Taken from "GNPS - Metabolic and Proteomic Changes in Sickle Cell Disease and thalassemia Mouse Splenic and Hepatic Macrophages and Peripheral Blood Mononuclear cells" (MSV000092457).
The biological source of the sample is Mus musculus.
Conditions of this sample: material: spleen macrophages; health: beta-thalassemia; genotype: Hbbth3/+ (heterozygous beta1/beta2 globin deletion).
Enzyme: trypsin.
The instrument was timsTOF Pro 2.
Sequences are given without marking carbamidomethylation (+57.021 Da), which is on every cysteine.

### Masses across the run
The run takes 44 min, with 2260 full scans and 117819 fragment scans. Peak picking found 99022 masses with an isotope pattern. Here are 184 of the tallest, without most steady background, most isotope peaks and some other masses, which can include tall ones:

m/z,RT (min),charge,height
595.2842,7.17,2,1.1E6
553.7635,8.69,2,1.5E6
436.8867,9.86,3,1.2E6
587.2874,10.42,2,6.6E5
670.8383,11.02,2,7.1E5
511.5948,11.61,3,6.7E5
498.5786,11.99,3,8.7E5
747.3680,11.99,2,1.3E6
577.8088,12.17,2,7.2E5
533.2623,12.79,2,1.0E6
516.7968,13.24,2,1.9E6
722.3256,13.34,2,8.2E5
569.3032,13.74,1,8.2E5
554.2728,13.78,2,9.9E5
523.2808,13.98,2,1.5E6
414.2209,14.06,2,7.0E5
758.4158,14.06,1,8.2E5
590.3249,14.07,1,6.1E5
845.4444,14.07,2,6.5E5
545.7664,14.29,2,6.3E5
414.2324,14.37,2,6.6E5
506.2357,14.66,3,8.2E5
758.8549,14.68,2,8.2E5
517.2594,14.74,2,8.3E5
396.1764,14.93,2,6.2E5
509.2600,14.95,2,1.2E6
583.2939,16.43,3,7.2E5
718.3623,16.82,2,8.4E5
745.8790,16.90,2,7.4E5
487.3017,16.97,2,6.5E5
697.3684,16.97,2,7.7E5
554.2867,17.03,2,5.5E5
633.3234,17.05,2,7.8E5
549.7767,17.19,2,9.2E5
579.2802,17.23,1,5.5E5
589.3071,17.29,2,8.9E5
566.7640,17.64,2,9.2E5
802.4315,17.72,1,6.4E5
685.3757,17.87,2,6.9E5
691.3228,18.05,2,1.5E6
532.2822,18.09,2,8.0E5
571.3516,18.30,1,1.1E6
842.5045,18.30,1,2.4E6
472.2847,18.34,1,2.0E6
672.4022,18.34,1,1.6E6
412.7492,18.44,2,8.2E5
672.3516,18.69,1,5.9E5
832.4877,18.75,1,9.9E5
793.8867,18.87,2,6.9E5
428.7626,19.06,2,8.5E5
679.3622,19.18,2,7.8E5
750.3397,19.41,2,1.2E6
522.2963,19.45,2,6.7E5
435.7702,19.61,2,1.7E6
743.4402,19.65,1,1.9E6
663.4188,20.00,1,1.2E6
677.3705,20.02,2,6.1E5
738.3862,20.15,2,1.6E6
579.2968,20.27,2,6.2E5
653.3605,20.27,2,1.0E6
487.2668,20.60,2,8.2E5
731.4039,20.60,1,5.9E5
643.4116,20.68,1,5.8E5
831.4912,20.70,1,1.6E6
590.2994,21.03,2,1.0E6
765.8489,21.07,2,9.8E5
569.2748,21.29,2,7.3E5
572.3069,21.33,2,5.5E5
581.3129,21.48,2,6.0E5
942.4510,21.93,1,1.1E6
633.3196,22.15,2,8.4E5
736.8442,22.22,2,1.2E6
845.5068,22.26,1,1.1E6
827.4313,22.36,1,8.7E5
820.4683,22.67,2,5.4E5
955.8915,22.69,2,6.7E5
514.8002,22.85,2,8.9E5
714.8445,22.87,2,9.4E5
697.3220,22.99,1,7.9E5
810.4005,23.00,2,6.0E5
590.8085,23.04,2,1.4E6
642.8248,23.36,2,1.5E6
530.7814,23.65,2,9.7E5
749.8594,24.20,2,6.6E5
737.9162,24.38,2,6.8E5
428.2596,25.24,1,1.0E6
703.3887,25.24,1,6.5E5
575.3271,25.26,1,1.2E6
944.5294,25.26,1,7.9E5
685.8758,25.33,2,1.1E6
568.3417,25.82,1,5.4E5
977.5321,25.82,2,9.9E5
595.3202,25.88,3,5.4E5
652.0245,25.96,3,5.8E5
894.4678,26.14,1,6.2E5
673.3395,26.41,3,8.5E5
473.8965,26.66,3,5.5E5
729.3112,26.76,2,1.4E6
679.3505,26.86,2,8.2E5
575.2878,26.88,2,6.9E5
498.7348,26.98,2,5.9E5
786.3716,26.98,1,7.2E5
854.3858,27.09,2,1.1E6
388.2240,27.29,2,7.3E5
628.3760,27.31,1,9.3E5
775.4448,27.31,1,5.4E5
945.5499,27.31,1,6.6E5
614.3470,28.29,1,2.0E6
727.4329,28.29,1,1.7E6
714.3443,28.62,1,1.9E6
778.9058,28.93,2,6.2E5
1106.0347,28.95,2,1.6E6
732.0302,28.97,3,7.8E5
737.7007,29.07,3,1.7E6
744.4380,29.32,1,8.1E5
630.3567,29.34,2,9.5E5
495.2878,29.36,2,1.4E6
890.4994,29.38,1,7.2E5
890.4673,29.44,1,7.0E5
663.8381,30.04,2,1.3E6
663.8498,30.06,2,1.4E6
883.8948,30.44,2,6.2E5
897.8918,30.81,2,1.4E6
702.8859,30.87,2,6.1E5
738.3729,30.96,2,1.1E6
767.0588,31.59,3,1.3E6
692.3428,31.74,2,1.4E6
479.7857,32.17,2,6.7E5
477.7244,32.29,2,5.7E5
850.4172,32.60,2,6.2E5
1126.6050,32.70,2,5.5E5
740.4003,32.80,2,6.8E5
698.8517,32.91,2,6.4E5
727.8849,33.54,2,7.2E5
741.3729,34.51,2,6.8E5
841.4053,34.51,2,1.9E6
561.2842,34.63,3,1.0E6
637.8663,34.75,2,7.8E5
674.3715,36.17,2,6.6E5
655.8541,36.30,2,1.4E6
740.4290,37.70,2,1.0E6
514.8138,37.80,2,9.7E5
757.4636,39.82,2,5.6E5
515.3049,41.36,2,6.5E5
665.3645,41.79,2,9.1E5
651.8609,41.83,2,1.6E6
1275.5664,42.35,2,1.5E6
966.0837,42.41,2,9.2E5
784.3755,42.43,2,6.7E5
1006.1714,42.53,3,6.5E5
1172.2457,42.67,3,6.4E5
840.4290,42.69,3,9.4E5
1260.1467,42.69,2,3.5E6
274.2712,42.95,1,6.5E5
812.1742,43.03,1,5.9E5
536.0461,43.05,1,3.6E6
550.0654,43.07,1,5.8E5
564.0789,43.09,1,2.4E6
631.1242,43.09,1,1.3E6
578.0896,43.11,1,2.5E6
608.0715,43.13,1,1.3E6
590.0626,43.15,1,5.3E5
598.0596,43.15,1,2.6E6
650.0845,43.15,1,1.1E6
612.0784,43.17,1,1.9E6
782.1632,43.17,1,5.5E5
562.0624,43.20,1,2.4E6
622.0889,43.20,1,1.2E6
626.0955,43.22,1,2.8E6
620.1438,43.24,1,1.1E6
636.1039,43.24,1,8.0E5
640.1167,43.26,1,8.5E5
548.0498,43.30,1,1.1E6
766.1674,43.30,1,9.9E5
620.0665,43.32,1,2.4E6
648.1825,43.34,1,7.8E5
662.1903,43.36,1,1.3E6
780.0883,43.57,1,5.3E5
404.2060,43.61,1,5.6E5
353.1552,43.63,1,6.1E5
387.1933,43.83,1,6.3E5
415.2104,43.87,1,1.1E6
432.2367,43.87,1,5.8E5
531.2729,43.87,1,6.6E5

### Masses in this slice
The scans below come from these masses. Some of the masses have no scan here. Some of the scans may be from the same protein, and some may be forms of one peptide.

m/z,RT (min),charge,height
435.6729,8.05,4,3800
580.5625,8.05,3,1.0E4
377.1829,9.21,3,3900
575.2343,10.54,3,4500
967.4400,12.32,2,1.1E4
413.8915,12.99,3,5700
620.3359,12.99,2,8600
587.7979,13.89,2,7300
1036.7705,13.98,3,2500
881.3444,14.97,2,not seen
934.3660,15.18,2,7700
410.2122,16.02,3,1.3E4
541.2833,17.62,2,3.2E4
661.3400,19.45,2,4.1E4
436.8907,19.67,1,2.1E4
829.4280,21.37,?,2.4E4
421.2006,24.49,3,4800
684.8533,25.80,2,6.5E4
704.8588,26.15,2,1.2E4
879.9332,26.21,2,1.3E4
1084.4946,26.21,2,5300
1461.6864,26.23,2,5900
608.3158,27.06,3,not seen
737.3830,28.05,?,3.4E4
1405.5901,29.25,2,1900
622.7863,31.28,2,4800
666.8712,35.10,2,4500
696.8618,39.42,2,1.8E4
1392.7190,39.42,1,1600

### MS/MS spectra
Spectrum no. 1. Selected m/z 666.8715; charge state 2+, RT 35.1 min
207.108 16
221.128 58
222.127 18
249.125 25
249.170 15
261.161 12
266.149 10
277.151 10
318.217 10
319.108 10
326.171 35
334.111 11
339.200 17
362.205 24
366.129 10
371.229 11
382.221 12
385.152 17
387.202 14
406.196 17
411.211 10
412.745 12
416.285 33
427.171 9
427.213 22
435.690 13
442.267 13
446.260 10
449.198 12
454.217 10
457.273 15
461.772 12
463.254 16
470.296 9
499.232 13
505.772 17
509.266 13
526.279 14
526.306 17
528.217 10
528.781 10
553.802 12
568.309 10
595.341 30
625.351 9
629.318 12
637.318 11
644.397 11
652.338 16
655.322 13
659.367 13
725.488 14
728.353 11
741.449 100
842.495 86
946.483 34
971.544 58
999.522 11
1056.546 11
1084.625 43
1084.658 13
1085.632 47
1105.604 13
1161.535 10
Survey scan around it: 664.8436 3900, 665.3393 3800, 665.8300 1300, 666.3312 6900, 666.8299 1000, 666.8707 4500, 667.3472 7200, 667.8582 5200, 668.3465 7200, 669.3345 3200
Fragment assignments: 416.285 (y4), 644.397 (y6), 741.449 (y7), 371.229 (y7 2+), 842.495 (y8), 971.544 (y9), 1084.625 (y10), 249.125 (b2), 362.205 (b3), 412.745 (y8-H2O 2+), 221.128 (a2), 326.171 (PLD internal), 595.341 (PLDVGI internal), 1085.632 (y10 iso1)
Candidates: {"TFLETPLDVGIK": "99%"}
From: Rap guanine nucleotide exchange factor (GEF) 6 (Rapgef6, Q5NCJ1)

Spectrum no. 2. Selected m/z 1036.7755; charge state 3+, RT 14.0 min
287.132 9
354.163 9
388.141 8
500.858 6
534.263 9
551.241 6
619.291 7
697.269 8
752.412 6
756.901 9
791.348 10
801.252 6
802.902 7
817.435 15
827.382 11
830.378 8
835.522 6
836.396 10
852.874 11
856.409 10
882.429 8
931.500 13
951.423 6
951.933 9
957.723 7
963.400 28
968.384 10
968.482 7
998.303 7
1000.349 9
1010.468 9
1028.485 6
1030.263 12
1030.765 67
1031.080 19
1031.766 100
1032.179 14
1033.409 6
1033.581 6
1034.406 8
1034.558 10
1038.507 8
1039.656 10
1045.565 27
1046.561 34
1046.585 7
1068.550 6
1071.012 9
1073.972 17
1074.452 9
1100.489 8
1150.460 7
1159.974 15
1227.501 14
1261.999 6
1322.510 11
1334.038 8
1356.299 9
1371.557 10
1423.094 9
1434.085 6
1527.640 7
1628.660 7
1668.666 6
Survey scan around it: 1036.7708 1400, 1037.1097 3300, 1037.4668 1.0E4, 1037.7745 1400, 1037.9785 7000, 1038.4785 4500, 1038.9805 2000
Fragment assignments: 791.348 (y9), 963.400 (y11), 1322.510 (y14), 1261.999 (y24 2+), 1434.085 (y27 2+), 1028.485 (b9), 836.396 (b14 2+), 951.423 (b16 2+), 354.163 (b3-NH3), 882.429 (b8-NH3), 1010.468 (b9-H2O), 827.382 (b14-H2O 2+), 1150.460 (b20-H2O 2+), 1030.765 (prec-H2O 3+), 1031.080 (prec-NH3 3+), 951.933 (b16 2+ iso1)
Candidates: {"QLESQALEEKERDDDDEDGDGDADGATGK": "90%"}
From: Methionine aminopeptidase 2 (Metap2, O08663)

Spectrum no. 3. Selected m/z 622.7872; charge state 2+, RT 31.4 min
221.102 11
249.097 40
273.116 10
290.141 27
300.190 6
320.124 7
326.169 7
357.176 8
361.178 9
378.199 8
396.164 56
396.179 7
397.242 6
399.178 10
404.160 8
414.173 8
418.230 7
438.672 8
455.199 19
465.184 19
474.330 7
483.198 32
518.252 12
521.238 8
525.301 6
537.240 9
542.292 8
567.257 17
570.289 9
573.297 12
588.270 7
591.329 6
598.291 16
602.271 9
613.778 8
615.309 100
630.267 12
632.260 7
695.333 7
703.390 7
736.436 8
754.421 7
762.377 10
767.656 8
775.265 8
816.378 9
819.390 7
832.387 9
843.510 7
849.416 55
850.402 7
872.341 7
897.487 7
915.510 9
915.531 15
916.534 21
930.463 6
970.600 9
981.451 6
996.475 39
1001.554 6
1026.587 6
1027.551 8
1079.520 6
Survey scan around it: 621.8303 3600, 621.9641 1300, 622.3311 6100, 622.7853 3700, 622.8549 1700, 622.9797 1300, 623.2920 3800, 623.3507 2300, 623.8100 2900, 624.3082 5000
Fragment assignments: 290.141 (y2), 518.252 (y4), 615.309 (y5), 762.377 (y6), 849.416 (y7), 996.475 (y8), 249.097 (b2), 396.164 (b3), 483.198 (b4), 630.267 (b5), 273.116 (y2-NH3), 598.291 (y5-NH3), 832.387 (y7-NH3), 465.184 (b4-H2O), 221.102 (a2), 602.271 (a5), 613.778 (prec-H2O 2+), 326.169 (PLD internal)
Candidates: {"[-17.0265]-QHFSFPLDDR": "99%"}
From: Myb-binding protein 1A (Mybbp1a, Q7TPV4)

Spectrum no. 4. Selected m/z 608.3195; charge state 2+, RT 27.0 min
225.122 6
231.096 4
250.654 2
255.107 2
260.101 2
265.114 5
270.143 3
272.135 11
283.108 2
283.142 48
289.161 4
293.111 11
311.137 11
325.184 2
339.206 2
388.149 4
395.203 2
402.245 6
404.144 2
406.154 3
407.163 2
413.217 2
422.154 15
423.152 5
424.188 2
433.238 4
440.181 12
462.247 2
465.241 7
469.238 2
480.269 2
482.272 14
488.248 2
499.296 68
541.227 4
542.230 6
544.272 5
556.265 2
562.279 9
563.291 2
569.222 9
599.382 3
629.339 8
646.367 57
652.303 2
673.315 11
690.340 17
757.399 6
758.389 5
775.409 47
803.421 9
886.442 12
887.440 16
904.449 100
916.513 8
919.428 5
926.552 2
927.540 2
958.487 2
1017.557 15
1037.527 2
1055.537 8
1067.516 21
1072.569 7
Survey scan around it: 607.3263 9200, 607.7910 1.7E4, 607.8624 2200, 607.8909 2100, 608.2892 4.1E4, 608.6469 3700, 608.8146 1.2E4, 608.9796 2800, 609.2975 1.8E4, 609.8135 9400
Fragment assignments: -
Candidates: unknown
Seems to contain ions of: FYEEFPINR, 2+, precursor 607.79. Ions: 289.161 (y2), 311.137 (b2), 402.245 (y3), 440.181 (b3), 499.296 (y4), 569.222 (b4), 646.367 (y5), 775.409 (y6), 904.449 (y7), 1067.516 (y8)

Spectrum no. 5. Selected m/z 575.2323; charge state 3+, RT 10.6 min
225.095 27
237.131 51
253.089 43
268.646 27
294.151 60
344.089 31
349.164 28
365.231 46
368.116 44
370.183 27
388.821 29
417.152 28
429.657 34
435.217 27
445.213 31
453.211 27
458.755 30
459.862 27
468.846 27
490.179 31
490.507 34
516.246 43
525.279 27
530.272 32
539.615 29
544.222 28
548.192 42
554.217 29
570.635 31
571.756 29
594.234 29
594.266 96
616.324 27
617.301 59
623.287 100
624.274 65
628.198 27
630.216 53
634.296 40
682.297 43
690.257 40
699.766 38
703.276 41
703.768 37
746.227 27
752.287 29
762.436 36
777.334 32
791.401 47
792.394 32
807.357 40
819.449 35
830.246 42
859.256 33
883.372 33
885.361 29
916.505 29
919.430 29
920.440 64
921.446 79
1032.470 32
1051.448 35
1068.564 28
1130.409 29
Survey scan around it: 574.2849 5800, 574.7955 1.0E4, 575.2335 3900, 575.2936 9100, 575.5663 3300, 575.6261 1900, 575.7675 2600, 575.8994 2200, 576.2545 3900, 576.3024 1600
Fragment assignments: 294.151 (y2), 594.266 (y4), 623.287 (b6), 883.372 (b8), 1130.409 (b10)
Candidates: {"GVVHDDMECSHYM[+15.9949]K": "90%"}
From: Methionine aminopeptidase 2 (Metap2, O08663)

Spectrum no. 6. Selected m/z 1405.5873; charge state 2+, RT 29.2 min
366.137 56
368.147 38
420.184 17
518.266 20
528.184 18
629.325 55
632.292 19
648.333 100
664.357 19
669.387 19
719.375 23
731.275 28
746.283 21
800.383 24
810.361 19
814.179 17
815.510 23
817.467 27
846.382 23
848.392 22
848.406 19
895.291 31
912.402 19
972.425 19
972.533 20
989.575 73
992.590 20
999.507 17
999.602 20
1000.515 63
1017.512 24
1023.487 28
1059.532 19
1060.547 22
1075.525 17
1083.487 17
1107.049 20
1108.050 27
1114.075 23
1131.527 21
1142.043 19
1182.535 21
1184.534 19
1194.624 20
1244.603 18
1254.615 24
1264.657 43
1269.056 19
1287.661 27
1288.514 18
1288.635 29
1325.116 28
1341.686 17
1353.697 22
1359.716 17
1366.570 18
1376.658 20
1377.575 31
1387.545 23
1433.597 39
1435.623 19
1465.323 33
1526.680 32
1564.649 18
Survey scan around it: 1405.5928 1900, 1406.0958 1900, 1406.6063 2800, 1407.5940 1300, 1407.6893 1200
Fragment assignments: 648.333 (y5), 719.375 (y6), 848.406 (y7), 1433.597 (y12), 632.292 (b5), 846.382 (b7), 1377.575 (b12), 972.425 (b9-H2O)
Candidates: {"EM[+15.9949]LLEDVGSEEEPEEDDEAPFQEK": "90%"}
From: Nuclear ubiquitous casein and cyclin-dependent kinase substrate 1 (Nucks1, Q80XU3)

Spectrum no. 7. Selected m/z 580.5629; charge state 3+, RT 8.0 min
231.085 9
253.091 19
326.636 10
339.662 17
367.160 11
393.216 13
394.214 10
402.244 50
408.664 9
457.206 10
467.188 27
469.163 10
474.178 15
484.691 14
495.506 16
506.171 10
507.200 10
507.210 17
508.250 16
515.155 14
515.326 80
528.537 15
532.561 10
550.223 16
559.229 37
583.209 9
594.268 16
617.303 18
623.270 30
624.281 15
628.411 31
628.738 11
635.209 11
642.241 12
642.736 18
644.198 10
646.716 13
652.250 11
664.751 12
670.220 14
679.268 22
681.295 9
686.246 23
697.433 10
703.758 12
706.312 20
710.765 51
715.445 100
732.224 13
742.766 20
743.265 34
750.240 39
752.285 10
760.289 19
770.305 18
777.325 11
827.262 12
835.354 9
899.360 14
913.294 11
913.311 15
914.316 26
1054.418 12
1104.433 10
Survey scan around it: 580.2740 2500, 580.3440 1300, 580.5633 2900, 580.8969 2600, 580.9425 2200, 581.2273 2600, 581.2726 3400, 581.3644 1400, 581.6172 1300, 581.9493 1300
Fragment assignments: 457.206 (y3), 594.268 (y4), 681.295 (y5), 742.766 (y11 2+), 528.537 (y12 3+), 508.250 (b5), 623.270 (b6), 770.305 (b7), 899.360 (b8), 642.241 (b11 2+), 617.303 (y5-CH4SO), 710.765 (y11-CH4SO 2+), 706.312 (b7-CH4SO), 835.354 (b8-CH4SO), 559.229 (prec-CH4SO 3+), 743.265 (y11 2+ iso1)
Candidates: {"GVVHDDM[+15.9949]ECSHYM[+15.9949]K": "90%"}
From: Methionine aminopeptidase 2 (Metap2, O08663)
Probable co-eluting peptide: M[+15.9949]PCTEDYLSLILNR, 3+, precursor 580.94. Ions: 402.244 (y3), 506.171 (b4), 515.326 (y4), 628.411 (y5), 715.445 (y6), 750.240 (b6)

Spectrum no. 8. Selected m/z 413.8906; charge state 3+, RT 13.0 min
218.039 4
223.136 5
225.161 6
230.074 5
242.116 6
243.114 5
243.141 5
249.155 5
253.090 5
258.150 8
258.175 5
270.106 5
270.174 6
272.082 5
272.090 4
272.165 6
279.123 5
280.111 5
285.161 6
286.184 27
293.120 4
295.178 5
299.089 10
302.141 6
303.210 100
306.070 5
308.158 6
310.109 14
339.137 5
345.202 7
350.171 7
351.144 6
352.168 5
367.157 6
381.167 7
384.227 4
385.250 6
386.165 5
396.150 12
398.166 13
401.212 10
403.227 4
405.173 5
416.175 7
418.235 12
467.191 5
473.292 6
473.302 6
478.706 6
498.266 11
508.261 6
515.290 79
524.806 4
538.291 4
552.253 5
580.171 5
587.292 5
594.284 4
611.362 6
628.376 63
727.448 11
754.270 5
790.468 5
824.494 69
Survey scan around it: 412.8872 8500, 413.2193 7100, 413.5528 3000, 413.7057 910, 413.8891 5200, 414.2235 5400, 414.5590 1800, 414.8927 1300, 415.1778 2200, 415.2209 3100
Fragment assignments: 303.210 (y2), 418.235 (y3), 515.290 (y4), 258.150 (y4 2+), 628.376 (y5), 727.448 (y6), 824.494 (y7), 416.175 (b5), 286.184 (y2-NH3), 401.212 (y3-NH3), 498.266 (y4-NH3), 398.166 (b5-H2O), 594.284 (b7-H2O), 230.074 (GDG internal)
Candidates: {"VGDGSPVLPDKR": "99%"}
From: ADP-ribosylation factor-like protein 6-interacting protein 6 (Arl6ip6, Q8BH07)

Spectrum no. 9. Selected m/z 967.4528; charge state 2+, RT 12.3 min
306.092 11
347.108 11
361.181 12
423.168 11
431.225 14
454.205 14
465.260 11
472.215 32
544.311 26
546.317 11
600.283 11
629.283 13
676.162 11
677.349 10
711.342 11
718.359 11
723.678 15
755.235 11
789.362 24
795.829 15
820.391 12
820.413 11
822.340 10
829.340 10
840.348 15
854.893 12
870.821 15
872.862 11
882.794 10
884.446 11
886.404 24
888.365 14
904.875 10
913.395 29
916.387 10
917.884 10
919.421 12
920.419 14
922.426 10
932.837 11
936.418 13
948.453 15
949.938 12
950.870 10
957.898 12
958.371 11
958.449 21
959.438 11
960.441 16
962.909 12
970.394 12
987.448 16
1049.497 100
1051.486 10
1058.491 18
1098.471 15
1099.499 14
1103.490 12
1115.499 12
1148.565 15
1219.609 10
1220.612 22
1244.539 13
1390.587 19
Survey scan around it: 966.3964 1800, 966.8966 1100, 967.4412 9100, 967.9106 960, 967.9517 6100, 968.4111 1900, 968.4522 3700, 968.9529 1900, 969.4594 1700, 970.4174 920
Fragment assignments: 544.311 (y6), 948.453 (y10), 1049.497 (y11), 1148.565 (y12), 1219.609 (y13), 472.215 (b5), 600.283 (b6), 1115.499 (b11), 1390.587 (b14), 884.446 (y10-CH4SO), 454.205 (b5-H2O), 1098.471 (b11-NH3), 958.449 (prec-H2O 2+)
Candidates: {"NAASQQDAVTEGAM[+15.9949]PAATGK": "90%"}
From: Myb-binding protein 1A (Mybbp1a, Q7TPV4)

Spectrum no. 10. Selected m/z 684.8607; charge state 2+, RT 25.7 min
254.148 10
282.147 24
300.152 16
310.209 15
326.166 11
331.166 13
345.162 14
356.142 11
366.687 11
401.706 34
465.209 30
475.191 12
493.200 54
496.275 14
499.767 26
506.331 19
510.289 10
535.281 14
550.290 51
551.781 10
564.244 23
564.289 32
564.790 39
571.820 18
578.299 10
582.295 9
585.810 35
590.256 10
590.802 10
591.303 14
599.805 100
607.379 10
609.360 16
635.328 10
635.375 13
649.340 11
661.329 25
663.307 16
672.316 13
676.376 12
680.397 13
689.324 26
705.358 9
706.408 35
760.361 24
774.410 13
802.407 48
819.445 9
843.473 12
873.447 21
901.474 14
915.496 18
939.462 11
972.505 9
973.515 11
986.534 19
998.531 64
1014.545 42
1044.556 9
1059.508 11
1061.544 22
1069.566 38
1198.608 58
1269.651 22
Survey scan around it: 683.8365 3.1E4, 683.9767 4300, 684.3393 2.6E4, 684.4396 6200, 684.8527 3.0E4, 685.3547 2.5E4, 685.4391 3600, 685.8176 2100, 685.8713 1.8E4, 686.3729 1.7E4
Fragment assignments: 510.289 (y4), 609.360 (y5), 680.397 (y6), 1069.566 (y9), 535.281 (y9 2+), 649.340 (y11 2+), 300.152 (b3), 689.324 (b6), 760.361 (b7), 939.462 (y8-NH3), 282.147 (b3-H2O)
Candidates: {"ADILEM[+15.9949]AVSYLK": "90%"}
From: Transcription factor HES-5 (Hes5, P70120)

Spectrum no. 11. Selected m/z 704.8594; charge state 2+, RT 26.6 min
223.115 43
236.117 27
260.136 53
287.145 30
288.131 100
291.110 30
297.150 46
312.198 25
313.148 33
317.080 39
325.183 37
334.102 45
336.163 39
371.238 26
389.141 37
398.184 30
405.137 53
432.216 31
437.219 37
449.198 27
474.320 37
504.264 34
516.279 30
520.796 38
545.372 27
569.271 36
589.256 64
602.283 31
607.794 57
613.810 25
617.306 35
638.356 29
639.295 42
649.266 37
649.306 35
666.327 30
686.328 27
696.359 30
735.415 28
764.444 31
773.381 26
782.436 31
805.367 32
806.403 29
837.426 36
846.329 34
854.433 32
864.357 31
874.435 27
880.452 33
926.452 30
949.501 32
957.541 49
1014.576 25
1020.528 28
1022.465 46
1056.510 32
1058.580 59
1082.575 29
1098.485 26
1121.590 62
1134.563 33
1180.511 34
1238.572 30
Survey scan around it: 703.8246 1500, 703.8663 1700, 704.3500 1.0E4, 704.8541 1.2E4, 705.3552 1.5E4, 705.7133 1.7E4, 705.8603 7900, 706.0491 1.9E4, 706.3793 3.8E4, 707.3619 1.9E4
Fragment assignments: 474.320 (y4), 545.372 (y5), 949.501 (y9), 1020.528 (y10), 1121.590 (y11), 288.131 (b2), 864.357 (b8), 846.329 (b8-H2O), 260.136 (a2), 696.359 (prec-NH3 2+)
Candidates: {"TWTAADM[+15.9949]AALITK": "90%"}
From: H-2 class I histocompatibility antigen, K-B alpha chain (H2-K1, P01901) (or a close relative)

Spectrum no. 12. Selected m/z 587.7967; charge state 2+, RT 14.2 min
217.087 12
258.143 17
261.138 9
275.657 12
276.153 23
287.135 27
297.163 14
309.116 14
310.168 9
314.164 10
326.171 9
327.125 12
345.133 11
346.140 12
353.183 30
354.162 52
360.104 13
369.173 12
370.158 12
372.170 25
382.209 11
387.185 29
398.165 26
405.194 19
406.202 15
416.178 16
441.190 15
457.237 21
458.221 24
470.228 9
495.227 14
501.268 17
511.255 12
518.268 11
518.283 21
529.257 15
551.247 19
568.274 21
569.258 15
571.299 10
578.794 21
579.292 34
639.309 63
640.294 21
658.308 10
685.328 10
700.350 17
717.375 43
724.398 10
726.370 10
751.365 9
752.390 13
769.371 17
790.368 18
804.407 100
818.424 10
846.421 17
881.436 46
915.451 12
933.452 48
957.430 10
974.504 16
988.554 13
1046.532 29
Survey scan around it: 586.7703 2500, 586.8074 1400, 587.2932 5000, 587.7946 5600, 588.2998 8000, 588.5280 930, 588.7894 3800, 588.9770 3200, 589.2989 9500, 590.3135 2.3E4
Fragment assignments: 276.153 (y2), 405.194 (y3), 518.283 (y4), 717.375 (y6), 804.407 (y7), 933.452 (y8), 1046.532 (y9), 458.221 (b4), 258.143 (y2-H2O), 387.185 (y3-H2O), 571.299 (y5-H2O), 700.350 (y6-NH3), 915.451 (y8-H2O), 353.183 (b3-H2O), 354.162 (b3-NH3), 441.190 (b4-NH3), 568.274 (b5-H2O), 569.258 (b5-NH3), 639.309 (b6-H2O), 640.294 (b6-NH3), 752.390 (b7-H2O), 881.436 (b8-H2O), 578.794 (prec-H2O 2+), 579.292 (prec-NH3 2+), 287.135 (SQA internal), 416.178 (ESQA internal)
Candidates: {"QLESQALEEK": "99%"}
From: Methionine aminopeptidase 2 (Metap2, O08663)

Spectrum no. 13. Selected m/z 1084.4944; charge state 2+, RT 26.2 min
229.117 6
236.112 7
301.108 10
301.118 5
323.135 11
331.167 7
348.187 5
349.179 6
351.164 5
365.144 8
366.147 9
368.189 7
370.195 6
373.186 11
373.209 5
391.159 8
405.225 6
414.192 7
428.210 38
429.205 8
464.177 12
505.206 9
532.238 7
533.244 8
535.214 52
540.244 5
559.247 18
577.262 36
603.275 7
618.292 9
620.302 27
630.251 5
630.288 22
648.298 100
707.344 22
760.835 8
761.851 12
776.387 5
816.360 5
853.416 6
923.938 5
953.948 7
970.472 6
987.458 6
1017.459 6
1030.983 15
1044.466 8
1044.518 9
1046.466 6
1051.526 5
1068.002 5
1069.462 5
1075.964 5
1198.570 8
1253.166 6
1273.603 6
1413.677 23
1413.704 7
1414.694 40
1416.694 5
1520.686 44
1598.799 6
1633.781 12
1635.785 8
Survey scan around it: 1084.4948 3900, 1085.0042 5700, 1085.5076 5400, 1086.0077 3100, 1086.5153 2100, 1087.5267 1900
Fragment assignments: -
Candidates: none found

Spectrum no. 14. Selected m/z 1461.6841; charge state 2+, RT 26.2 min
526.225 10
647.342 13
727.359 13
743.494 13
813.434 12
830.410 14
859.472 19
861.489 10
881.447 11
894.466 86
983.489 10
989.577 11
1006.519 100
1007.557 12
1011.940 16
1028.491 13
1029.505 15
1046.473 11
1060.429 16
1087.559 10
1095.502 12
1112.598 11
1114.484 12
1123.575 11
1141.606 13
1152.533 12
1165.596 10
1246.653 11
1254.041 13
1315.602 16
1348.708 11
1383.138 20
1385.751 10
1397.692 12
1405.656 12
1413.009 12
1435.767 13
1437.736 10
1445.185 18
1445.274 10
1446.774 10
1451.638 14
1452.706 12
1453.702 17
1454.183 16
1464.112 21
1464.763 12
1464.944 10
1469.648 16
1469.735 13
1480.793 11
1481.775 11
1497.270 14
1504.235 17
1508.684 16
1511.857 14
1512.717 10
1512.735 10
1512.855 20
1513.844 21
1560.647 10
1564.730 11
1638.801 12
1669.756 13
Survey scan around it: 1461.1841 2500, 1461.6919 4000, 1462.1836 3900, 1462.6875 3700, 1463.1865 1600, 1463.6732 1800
Fragment assignments: -
Candidates: unassigned

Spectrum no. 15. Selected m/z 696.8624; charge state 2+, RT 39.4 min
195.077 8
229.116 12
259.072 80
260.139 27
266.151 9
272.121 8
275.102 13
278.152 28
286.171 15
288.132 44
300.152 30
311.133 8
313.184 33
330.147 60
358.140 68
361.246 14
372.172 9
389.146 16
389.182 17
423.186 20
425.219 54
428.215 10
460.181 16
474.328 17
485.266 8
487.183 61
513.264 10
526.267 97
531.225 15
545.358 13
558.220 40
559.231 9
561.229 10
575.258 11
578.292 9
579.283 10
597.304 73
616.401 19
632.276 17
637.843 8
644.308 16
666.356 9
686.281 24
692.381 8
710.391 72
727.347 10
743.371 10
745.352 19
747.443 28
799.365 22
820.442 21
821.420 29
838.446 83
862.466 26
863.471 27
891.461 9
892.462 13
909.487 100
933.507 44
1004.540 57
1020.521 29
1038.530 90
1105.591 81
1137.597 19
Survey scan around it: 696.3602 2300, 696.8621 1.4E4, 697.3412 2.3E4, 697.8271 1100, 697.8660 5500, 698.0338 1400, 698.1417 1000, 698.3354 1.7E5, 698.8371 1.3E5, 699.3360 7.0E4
Compared with scan 11, this peptide measures about 15.99 Da lighter. Recurring here: scan 11's b2 and y4. Shifted by that mass: that scan's y9 to 933.507, y10 to 1004.540, y11 to 1105.591.
Fragment assignments: 361.246 (y3), 474.328 (y4), 545.358 (y5), 616.401 (y6), 747.443 (y7), 862.466 (y8), 933.507 (y9), 1004.540 (y10), 1105.591 (y11), 288.132 (b2), 389.182 (b3), 260.139 (a2), 389.146 (AADM internal), 863.471 (y8 iso1)
Candidates: {"TWTAADMAALITK": "99%"}
From: H-2 class I histocompatibility antigen, K-B alpha chain (H2-K1, P01901) (or a close relative)

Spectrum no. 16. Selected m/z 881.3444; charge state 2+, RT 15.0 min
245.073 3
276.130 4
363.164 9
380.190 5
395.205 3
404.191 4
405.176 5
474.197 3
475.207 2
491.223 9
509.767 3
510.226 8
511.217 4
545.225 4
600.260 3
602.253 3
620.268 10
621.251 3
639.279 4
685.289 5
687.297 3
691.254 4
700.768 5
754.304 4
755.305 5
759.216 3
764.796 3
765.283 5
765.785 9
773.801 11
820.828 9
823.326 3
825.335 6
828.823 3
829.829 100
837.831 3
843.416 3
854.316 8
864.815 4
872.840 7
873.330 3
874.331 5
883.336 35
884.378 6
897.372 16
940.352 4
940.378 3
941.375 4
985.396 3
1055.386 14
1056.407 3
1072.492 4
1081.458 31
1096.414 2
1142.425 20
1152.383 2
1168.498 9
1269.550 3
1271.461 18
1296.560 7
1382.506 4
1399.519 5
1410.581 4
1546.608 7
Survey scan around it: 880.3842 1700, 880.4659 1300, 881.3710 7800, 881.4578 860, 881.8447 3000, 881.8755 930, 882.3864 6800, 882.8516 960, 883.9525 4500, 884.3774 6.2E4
Fragment assignments: 395.205 (y3), 510.226 (y4), 639.279 (y5), 754.304 (y6), 825.335 (y7), 940.352 (y8), 1055.386 (y9), 1142.425 (y10), 1271.461 (y11), 1399.519 (y12), 1546.608 (y13), 773.801 (y13 2+), 837.831 (y14 2+), 363.164 (b3), 491.223 (b4), 620.268 (b5), 621.251 (y5-H2O), 1382.506 (y12-NH3), 691.254 (y12-H2O 2+), 764.796 (y13-H2O 2+), 765.283 (y13-NH3 2+), 828.823 (y14-H2O 2+), 474.197 (b4-NH3), 602.253 (b5-H2O), 872.840 (prec-NH3 2+), 404.191 (QFQ internal), 405.176 (FQE internal)
Candidates: {"SQFQESDDADEDYGR": "99%"}
From: Nuclear ubiquitous casein and cyclin-dependent kinase substrate 1 (Nucks1, Q80XU3)

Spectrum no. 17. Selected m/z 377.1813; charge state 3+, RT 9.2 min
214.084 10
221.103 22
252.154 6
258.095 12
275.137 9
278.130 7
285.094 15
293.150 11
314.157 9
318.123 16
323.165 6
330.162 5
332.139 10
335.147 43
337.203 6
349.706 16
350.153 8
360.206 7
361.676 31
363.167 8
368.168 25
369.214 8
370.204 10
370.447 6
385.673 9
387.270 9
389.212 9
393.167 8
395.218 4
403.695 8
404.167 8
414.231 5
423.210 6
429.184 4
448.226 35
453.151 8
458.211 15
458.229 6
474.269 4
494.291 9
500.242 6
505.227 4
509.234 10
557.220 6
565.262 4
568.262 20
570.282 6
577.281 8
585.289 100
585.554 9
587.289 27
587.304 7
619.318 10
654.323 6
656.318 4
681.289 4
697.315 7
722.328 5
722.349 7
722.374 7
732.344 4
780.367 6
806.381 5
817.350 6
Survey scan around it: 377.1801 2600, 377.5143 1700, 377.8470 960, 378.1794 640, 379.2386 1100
Fragment assignments: 335.147 (y2), 448.226 (y3), 585.289 (y4), 293.150 (y4 2+), 722.349 (y5), 361.676 (y5 2+), 318.123 (y2-NH3), 568.262 (y4-NH3)
Candidates: {"IFM[+15.9949]HHLCR": "98%"}
From: Myb-binding protein 1A (Mybbp1a, Q7TPV4)

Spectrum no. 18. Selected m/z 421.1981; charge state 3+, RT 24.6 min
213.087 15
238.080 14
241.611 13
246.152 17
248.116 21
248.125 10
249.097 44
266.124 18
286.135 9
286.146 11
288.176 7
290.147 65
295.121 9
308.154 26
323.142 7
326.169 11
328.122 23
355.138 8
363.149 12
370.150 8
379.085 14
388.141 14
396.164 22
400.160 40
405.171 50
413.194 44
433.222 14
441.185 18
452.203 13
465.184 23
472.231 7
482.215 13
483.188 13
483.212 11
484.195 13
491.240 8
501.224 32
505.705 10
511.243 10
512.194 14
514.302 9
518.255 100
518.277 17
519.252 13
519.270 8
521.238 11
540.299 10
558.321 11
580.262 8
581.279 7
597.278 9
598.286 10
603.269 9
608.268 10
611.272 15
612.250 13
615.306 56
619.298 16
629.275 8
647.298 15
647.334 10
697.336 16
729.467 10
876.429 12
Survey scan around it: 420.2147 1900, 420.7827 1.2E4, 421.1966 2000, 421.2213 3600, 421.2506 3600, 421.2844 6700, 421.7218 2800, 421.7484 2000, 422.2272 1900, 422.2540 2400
Compared with scan 3, the neutral mass is about 17.01 Da heavier. Recurring here: that scan's y2, y4 and y5.
Fragment assignments: 290.147 (y2), 405.171 (y3), 518.255 (y4), 615.306 (y5), 308.154 (y5 2+), 266.124 (b2), 413.194 (b3), 647.298 (b5), 388.141 (y3-NH3), 501.224 (y4-NH3), 598.286 (y5-NH3), 248.116 (b2-H2O), 249.097 (b2-NH3), 396.164 (b3-NH3), 482.215 (b4-H2O), 241.611 (b4-H2O 2+), 629.275 (b5-H2O), 619.298 (a5), 326.169 (PLD internal)
Candidates: {"QHFSFPLDDR": "99%"}
From: Myb-binding protein 1A (Mybbp1a, Q7TPV4)

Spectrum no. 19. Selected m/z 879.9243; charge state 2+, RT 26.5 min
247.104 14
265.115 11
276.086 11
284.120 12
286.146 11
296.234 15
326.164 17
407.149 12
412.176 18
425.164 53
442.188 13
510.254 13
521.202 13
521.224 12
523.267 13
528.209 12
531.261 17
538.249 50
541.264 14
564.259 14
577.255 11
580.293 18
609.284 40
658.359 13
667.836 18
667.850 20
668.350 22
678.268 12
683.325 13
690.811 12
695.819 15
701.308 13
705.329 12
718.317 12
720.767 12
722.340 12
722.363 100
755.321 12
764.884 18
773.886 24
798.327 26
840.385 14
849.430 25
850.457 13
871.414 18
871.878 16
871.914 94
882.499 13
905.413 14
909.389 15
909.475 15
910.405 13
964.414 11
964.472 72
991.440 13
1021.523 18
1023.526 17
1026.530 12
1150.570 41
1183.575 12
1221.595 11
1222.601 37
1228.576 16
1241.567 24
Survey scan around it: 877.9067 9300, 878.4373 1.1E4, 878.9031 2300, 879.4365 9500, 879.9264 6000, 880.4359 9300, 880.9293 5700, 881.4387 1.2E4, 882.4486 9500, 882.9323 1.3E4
Fragment assignments: 722.363 (y5), 850.457 (y6), 1021.523 (y8), 1150.570 (y9), 1221.595 (y10), 667.850 (y11 2+), 773.886 (y13 2+), 425.164 (b4), 538.249 (b5), 609.284 (b6), 909.389 (b9), 705.329 (y5-NH3), 764.884 (y13-H2O 2+), 407.149 (b4-H2O), 521.224 (b5-NH3), 510.254 (a5), 871.414 (prec-NH3 2+), 668.350 (y11 2+ iso1)
Candidates: {"[-17.0265]-QTPDLAENGKPWTYR": "99%"}
From: Myb-binding protein 1A (Mybbp1a, Q7TPV4)

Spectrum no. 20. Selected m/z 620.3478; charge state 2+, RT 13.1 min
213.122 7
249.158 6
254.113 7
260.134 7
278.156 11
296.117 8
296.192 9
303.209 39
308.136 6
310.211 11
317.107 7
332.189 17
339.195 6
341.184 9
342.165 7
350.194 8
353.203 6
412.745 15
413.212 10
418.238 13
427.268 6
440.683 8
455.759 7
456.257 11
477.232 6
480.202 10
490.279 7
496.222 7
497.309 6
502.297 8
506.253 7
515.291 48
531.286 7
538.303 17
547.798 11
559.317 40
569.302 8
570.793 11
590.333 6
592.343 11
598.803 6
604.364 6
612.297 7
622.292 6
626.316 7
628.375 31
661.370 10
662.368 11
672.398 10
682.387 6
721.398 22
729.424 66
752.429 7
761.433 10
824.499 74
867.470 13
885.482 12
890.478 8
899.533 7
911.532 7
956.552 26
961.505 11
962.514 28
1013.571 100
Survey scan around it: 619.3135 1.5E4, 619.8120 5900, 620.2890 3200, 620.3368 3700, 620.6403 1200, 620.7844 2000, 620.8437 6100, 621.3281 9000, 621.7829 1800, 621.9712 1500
The same neutral mass as scan 8, at another charge and at about the same time. The peaks in common include that scan's y2, y3, y4, y5 and y7.
Fragment assignments: 303.209 (y2), 418.238 (y3), 515.291 (y4), 628.375 (y5), 824.499 (y7), 412.745 (y7 2+), 911.532 (y8), 570.793 (y11 2+), 612.297 (b7), 254.113 (b3-H2O), 310.211 (PVL internal), 317.107 (GDGS internal)
Candidates: {"VGDGSPVLPDKR": "90%"}
From: ADP-ribosylation factor-like protein 6-interacting protein 6 (Arl6ip6, Q8BH07)

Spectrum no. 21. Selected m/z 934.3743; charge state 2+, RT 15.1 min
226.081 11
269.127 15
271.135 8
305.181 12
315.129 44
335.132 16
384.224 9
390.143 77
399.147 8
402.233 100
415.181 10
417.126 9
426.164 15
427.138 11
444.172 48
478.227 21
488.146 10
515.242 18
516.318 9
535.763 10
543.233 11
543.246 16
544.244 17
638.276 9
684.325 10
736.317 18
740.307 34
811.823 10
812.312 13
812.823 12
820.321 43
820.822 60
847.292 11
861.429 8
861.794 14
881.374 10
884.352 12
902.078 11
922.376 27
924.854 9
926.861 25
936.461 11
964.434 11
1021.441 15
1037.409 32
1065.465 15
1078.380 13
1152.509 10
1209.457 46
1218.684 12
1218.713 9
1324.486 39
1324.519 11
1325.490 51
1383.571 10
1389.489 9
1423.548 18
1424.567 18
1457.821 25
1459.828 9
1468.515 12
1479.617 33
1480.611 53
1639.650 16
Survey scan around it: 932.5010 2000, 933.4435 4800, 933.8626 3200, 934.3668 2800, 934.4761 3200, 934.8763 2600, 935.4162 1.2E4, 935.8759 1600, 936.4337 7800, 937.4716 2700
Fragment assignments: -
Candidates: no reliable match
Seems to contain ions of: TQCPDDSTCCELPTGK, 2+, precursor 934.87. Ions: 305.181 (y3), 390.143 (b3), 402.233 (y4), 1065.465 (y9), 1152.509 (y10), 1479.617 (y13), 1639.650 (y14)

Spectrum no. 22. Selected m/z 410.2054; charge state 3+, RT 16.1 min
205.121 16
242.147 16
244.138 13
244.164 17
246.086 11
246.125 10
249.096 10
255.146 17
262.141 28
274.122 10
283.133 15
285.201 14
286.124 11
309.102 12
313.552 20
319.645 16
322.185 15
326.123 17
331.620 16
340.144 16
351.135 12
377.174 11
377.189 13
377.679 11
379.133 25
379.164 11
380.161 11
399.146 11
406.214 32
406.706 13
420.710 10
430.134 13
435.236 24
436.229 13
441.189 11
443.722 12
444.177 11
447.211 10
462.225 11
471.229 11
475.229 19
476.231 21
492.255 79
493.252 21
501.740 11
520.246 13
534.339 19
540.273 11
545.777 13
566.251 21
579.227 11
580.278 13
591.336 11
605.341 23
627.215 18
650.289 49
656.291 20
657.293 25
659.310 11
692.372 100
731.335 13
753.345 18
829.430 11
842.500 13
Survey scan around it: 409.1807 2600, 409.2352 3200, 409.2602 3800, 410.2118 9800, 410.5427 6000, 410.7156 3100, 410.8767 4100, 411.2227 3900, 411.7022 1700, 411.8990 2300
Fragment assignments: 435.236 (y3), 492.255 (y4), 605.341 (y5), 692.372 (y6), 829.430 (y7), 475.229 (y4-NH3), 406.214 (y7-H2O 2+), 406.706 (y7-NH3 2+)
Candidates: {"NLN[+0.9840]GHSIGPYR": "80%", "N[+0.9840]LNGHSIGPYR": "10%"}
Positional isomers that this scan does not fully resolve.
From: Methionine aminopeptidase 2 (Metap2, O08663)

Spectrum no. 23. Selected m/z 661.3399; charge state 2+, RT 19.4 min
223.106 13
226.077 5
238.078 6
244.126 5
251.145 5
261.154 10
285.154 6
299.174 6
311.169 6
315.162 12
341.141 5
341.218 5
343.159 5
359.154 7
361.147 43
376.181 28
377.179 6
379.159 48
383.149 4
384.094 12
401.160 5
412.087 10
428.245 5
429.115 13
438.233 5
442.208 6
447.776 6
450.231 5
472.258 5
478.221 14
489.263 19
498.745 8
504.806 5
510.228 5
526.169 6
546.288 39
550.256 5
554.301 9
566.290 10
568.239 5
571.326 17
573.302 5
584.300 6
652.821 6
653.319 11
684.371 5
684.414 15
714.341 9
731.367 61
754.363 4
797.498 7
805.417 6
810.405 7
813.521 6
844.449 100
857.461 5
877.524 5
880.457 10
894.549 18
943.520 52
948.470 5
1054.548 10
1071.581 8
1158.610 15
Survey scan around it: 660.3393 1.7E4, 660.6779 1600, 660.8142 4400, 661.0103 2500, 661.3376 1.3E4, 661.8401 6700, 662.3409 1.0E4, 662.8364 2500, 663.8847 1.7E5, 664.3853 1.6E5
Fragment assignments: 261.154 (y2), 376.181 (y3), 489.263 (y4), 546.288 (y5), 731.367 (y7), 844.449 (y8), 943.520 (y9), 472.258 (y9 2+), 1071.581 (y10), 1158.610 (y11), 379.159 (b3), 478.221 (b4), 244.126 (y2-NH3), 359.154 (y3-NH3), 714.341 (y7-NH3), 1054.548 (y10-NH3), 361.147 (b3-H2O), 573.302 (b5-H2O), 223.106 (a2), 450.231 (a4), 652.821 (prec-NH3 2+), 285.154 (NGL internal), 315.162 (SQV internal), 341.218 (QVL internal), 343.159 (LDN internal), 428.245 (SQVL internal)
Candidates: {"YSQVLANGLDNK": "99%"}
From: Small ribosomal subunit protein uS13 (Rps18, P62270)

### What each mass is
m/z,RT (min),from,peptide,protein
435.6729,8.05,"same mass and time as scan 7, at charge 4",GVVHDDM[+15.9949]ECSHYM[+15.9949]K,Metap2
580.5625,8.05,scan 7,GVVHDDM[+15.9949]ECSHYM[+15.9949]K,Metap2
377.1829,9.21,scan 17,IFM[+15.9949]HHLCR,Mybbp1a
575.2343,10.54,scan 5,GVVHDDMECSHYM[+15.9949]K,Metap2
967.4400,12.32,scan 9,NAASQQDAVTEGAM[+15.9949]PAATGK,Mybbp1a
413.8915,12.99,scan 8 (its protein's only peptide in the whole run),VGDGSPVLPDKR,Arl6ip6 (rests on one peptide)
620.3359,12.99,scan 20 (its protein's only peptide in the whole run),VGDGSPVLPDKR,Arl6ip6 (rests on one peptide)
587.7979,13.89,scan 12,QLESQALEEK,Metap2
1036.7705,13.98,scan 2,QLESQALEEKERDDDDEDGDGDADGATGK,Metap2
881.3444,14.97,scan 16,SQFQESDDADEDYGR,Nucks1
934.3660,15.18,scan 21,not assigned,-
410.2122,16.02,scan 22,NLN[+0.9840]GHSIGPYR (site uncertain),Metap2
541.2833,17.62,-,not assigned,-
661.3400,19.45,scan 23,YSQVLANGLDNK,Rps18
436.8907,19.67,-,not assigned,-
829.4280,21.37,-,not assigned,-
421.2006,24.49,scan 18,QHFSFPLDDR,Mybbp1a
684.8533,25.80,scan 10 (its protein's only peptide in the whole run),ADILEM[+15.9949]AVSYLK,Hes5 (rests on one peptide)
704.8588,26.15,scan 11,TWTAADM[+15.9949]AALITK,H2-K1 (or a close relative)
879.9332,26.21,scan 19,[-17.0265]-QTPDLAENGKPWTYR,Mybbp1a
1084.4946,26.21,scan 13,not assigned,-
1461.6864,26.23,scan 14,not assigned,-
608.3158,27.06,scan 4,not assigned,-
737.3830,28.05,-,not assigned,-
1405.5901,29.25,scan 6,EM[+15.9949]LLEDVGSEEEPEEDDEAPFQEK,Nucks1
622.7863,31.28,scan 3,[-17.0265]-QHFSFPLDDR,Mybbp1a
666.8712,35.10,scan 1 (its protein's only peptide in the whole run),TFLETPLDVGIK,Rapgef6 (rests on one peptide)
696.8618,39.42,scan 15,TWTAADMAALITK,H2-K1 (or a close relative)
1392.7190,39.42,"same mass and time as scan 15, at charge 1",TWTAADMAALITK,H2-K1 (or a close relative)

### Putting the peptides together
- Scans 2, 5, 7, 12 and 22: 4 peptides of Methionine aminopeptidase 2 (Metap2, O08663). These scans cover residues 70-98, 327-337 and 372-385 of its 478 residues.
- Scans 3, 9, 17, 18 and 19: 4 peptides of Myb-binding protein 1A (Mybbp1a, Q7TPV4). These scans cover residues 497-506, 528-542, 878-885 and 1195-1214 of its 1344 residues.
- Scans 6 and 16: 2 peptides of Nuclear ubiquitous casein and cyclin-dependent kinase substrate 1 (Nucks1, Q80XU3). These scans cover residues 14-28 and 105-128 of its 234 residues.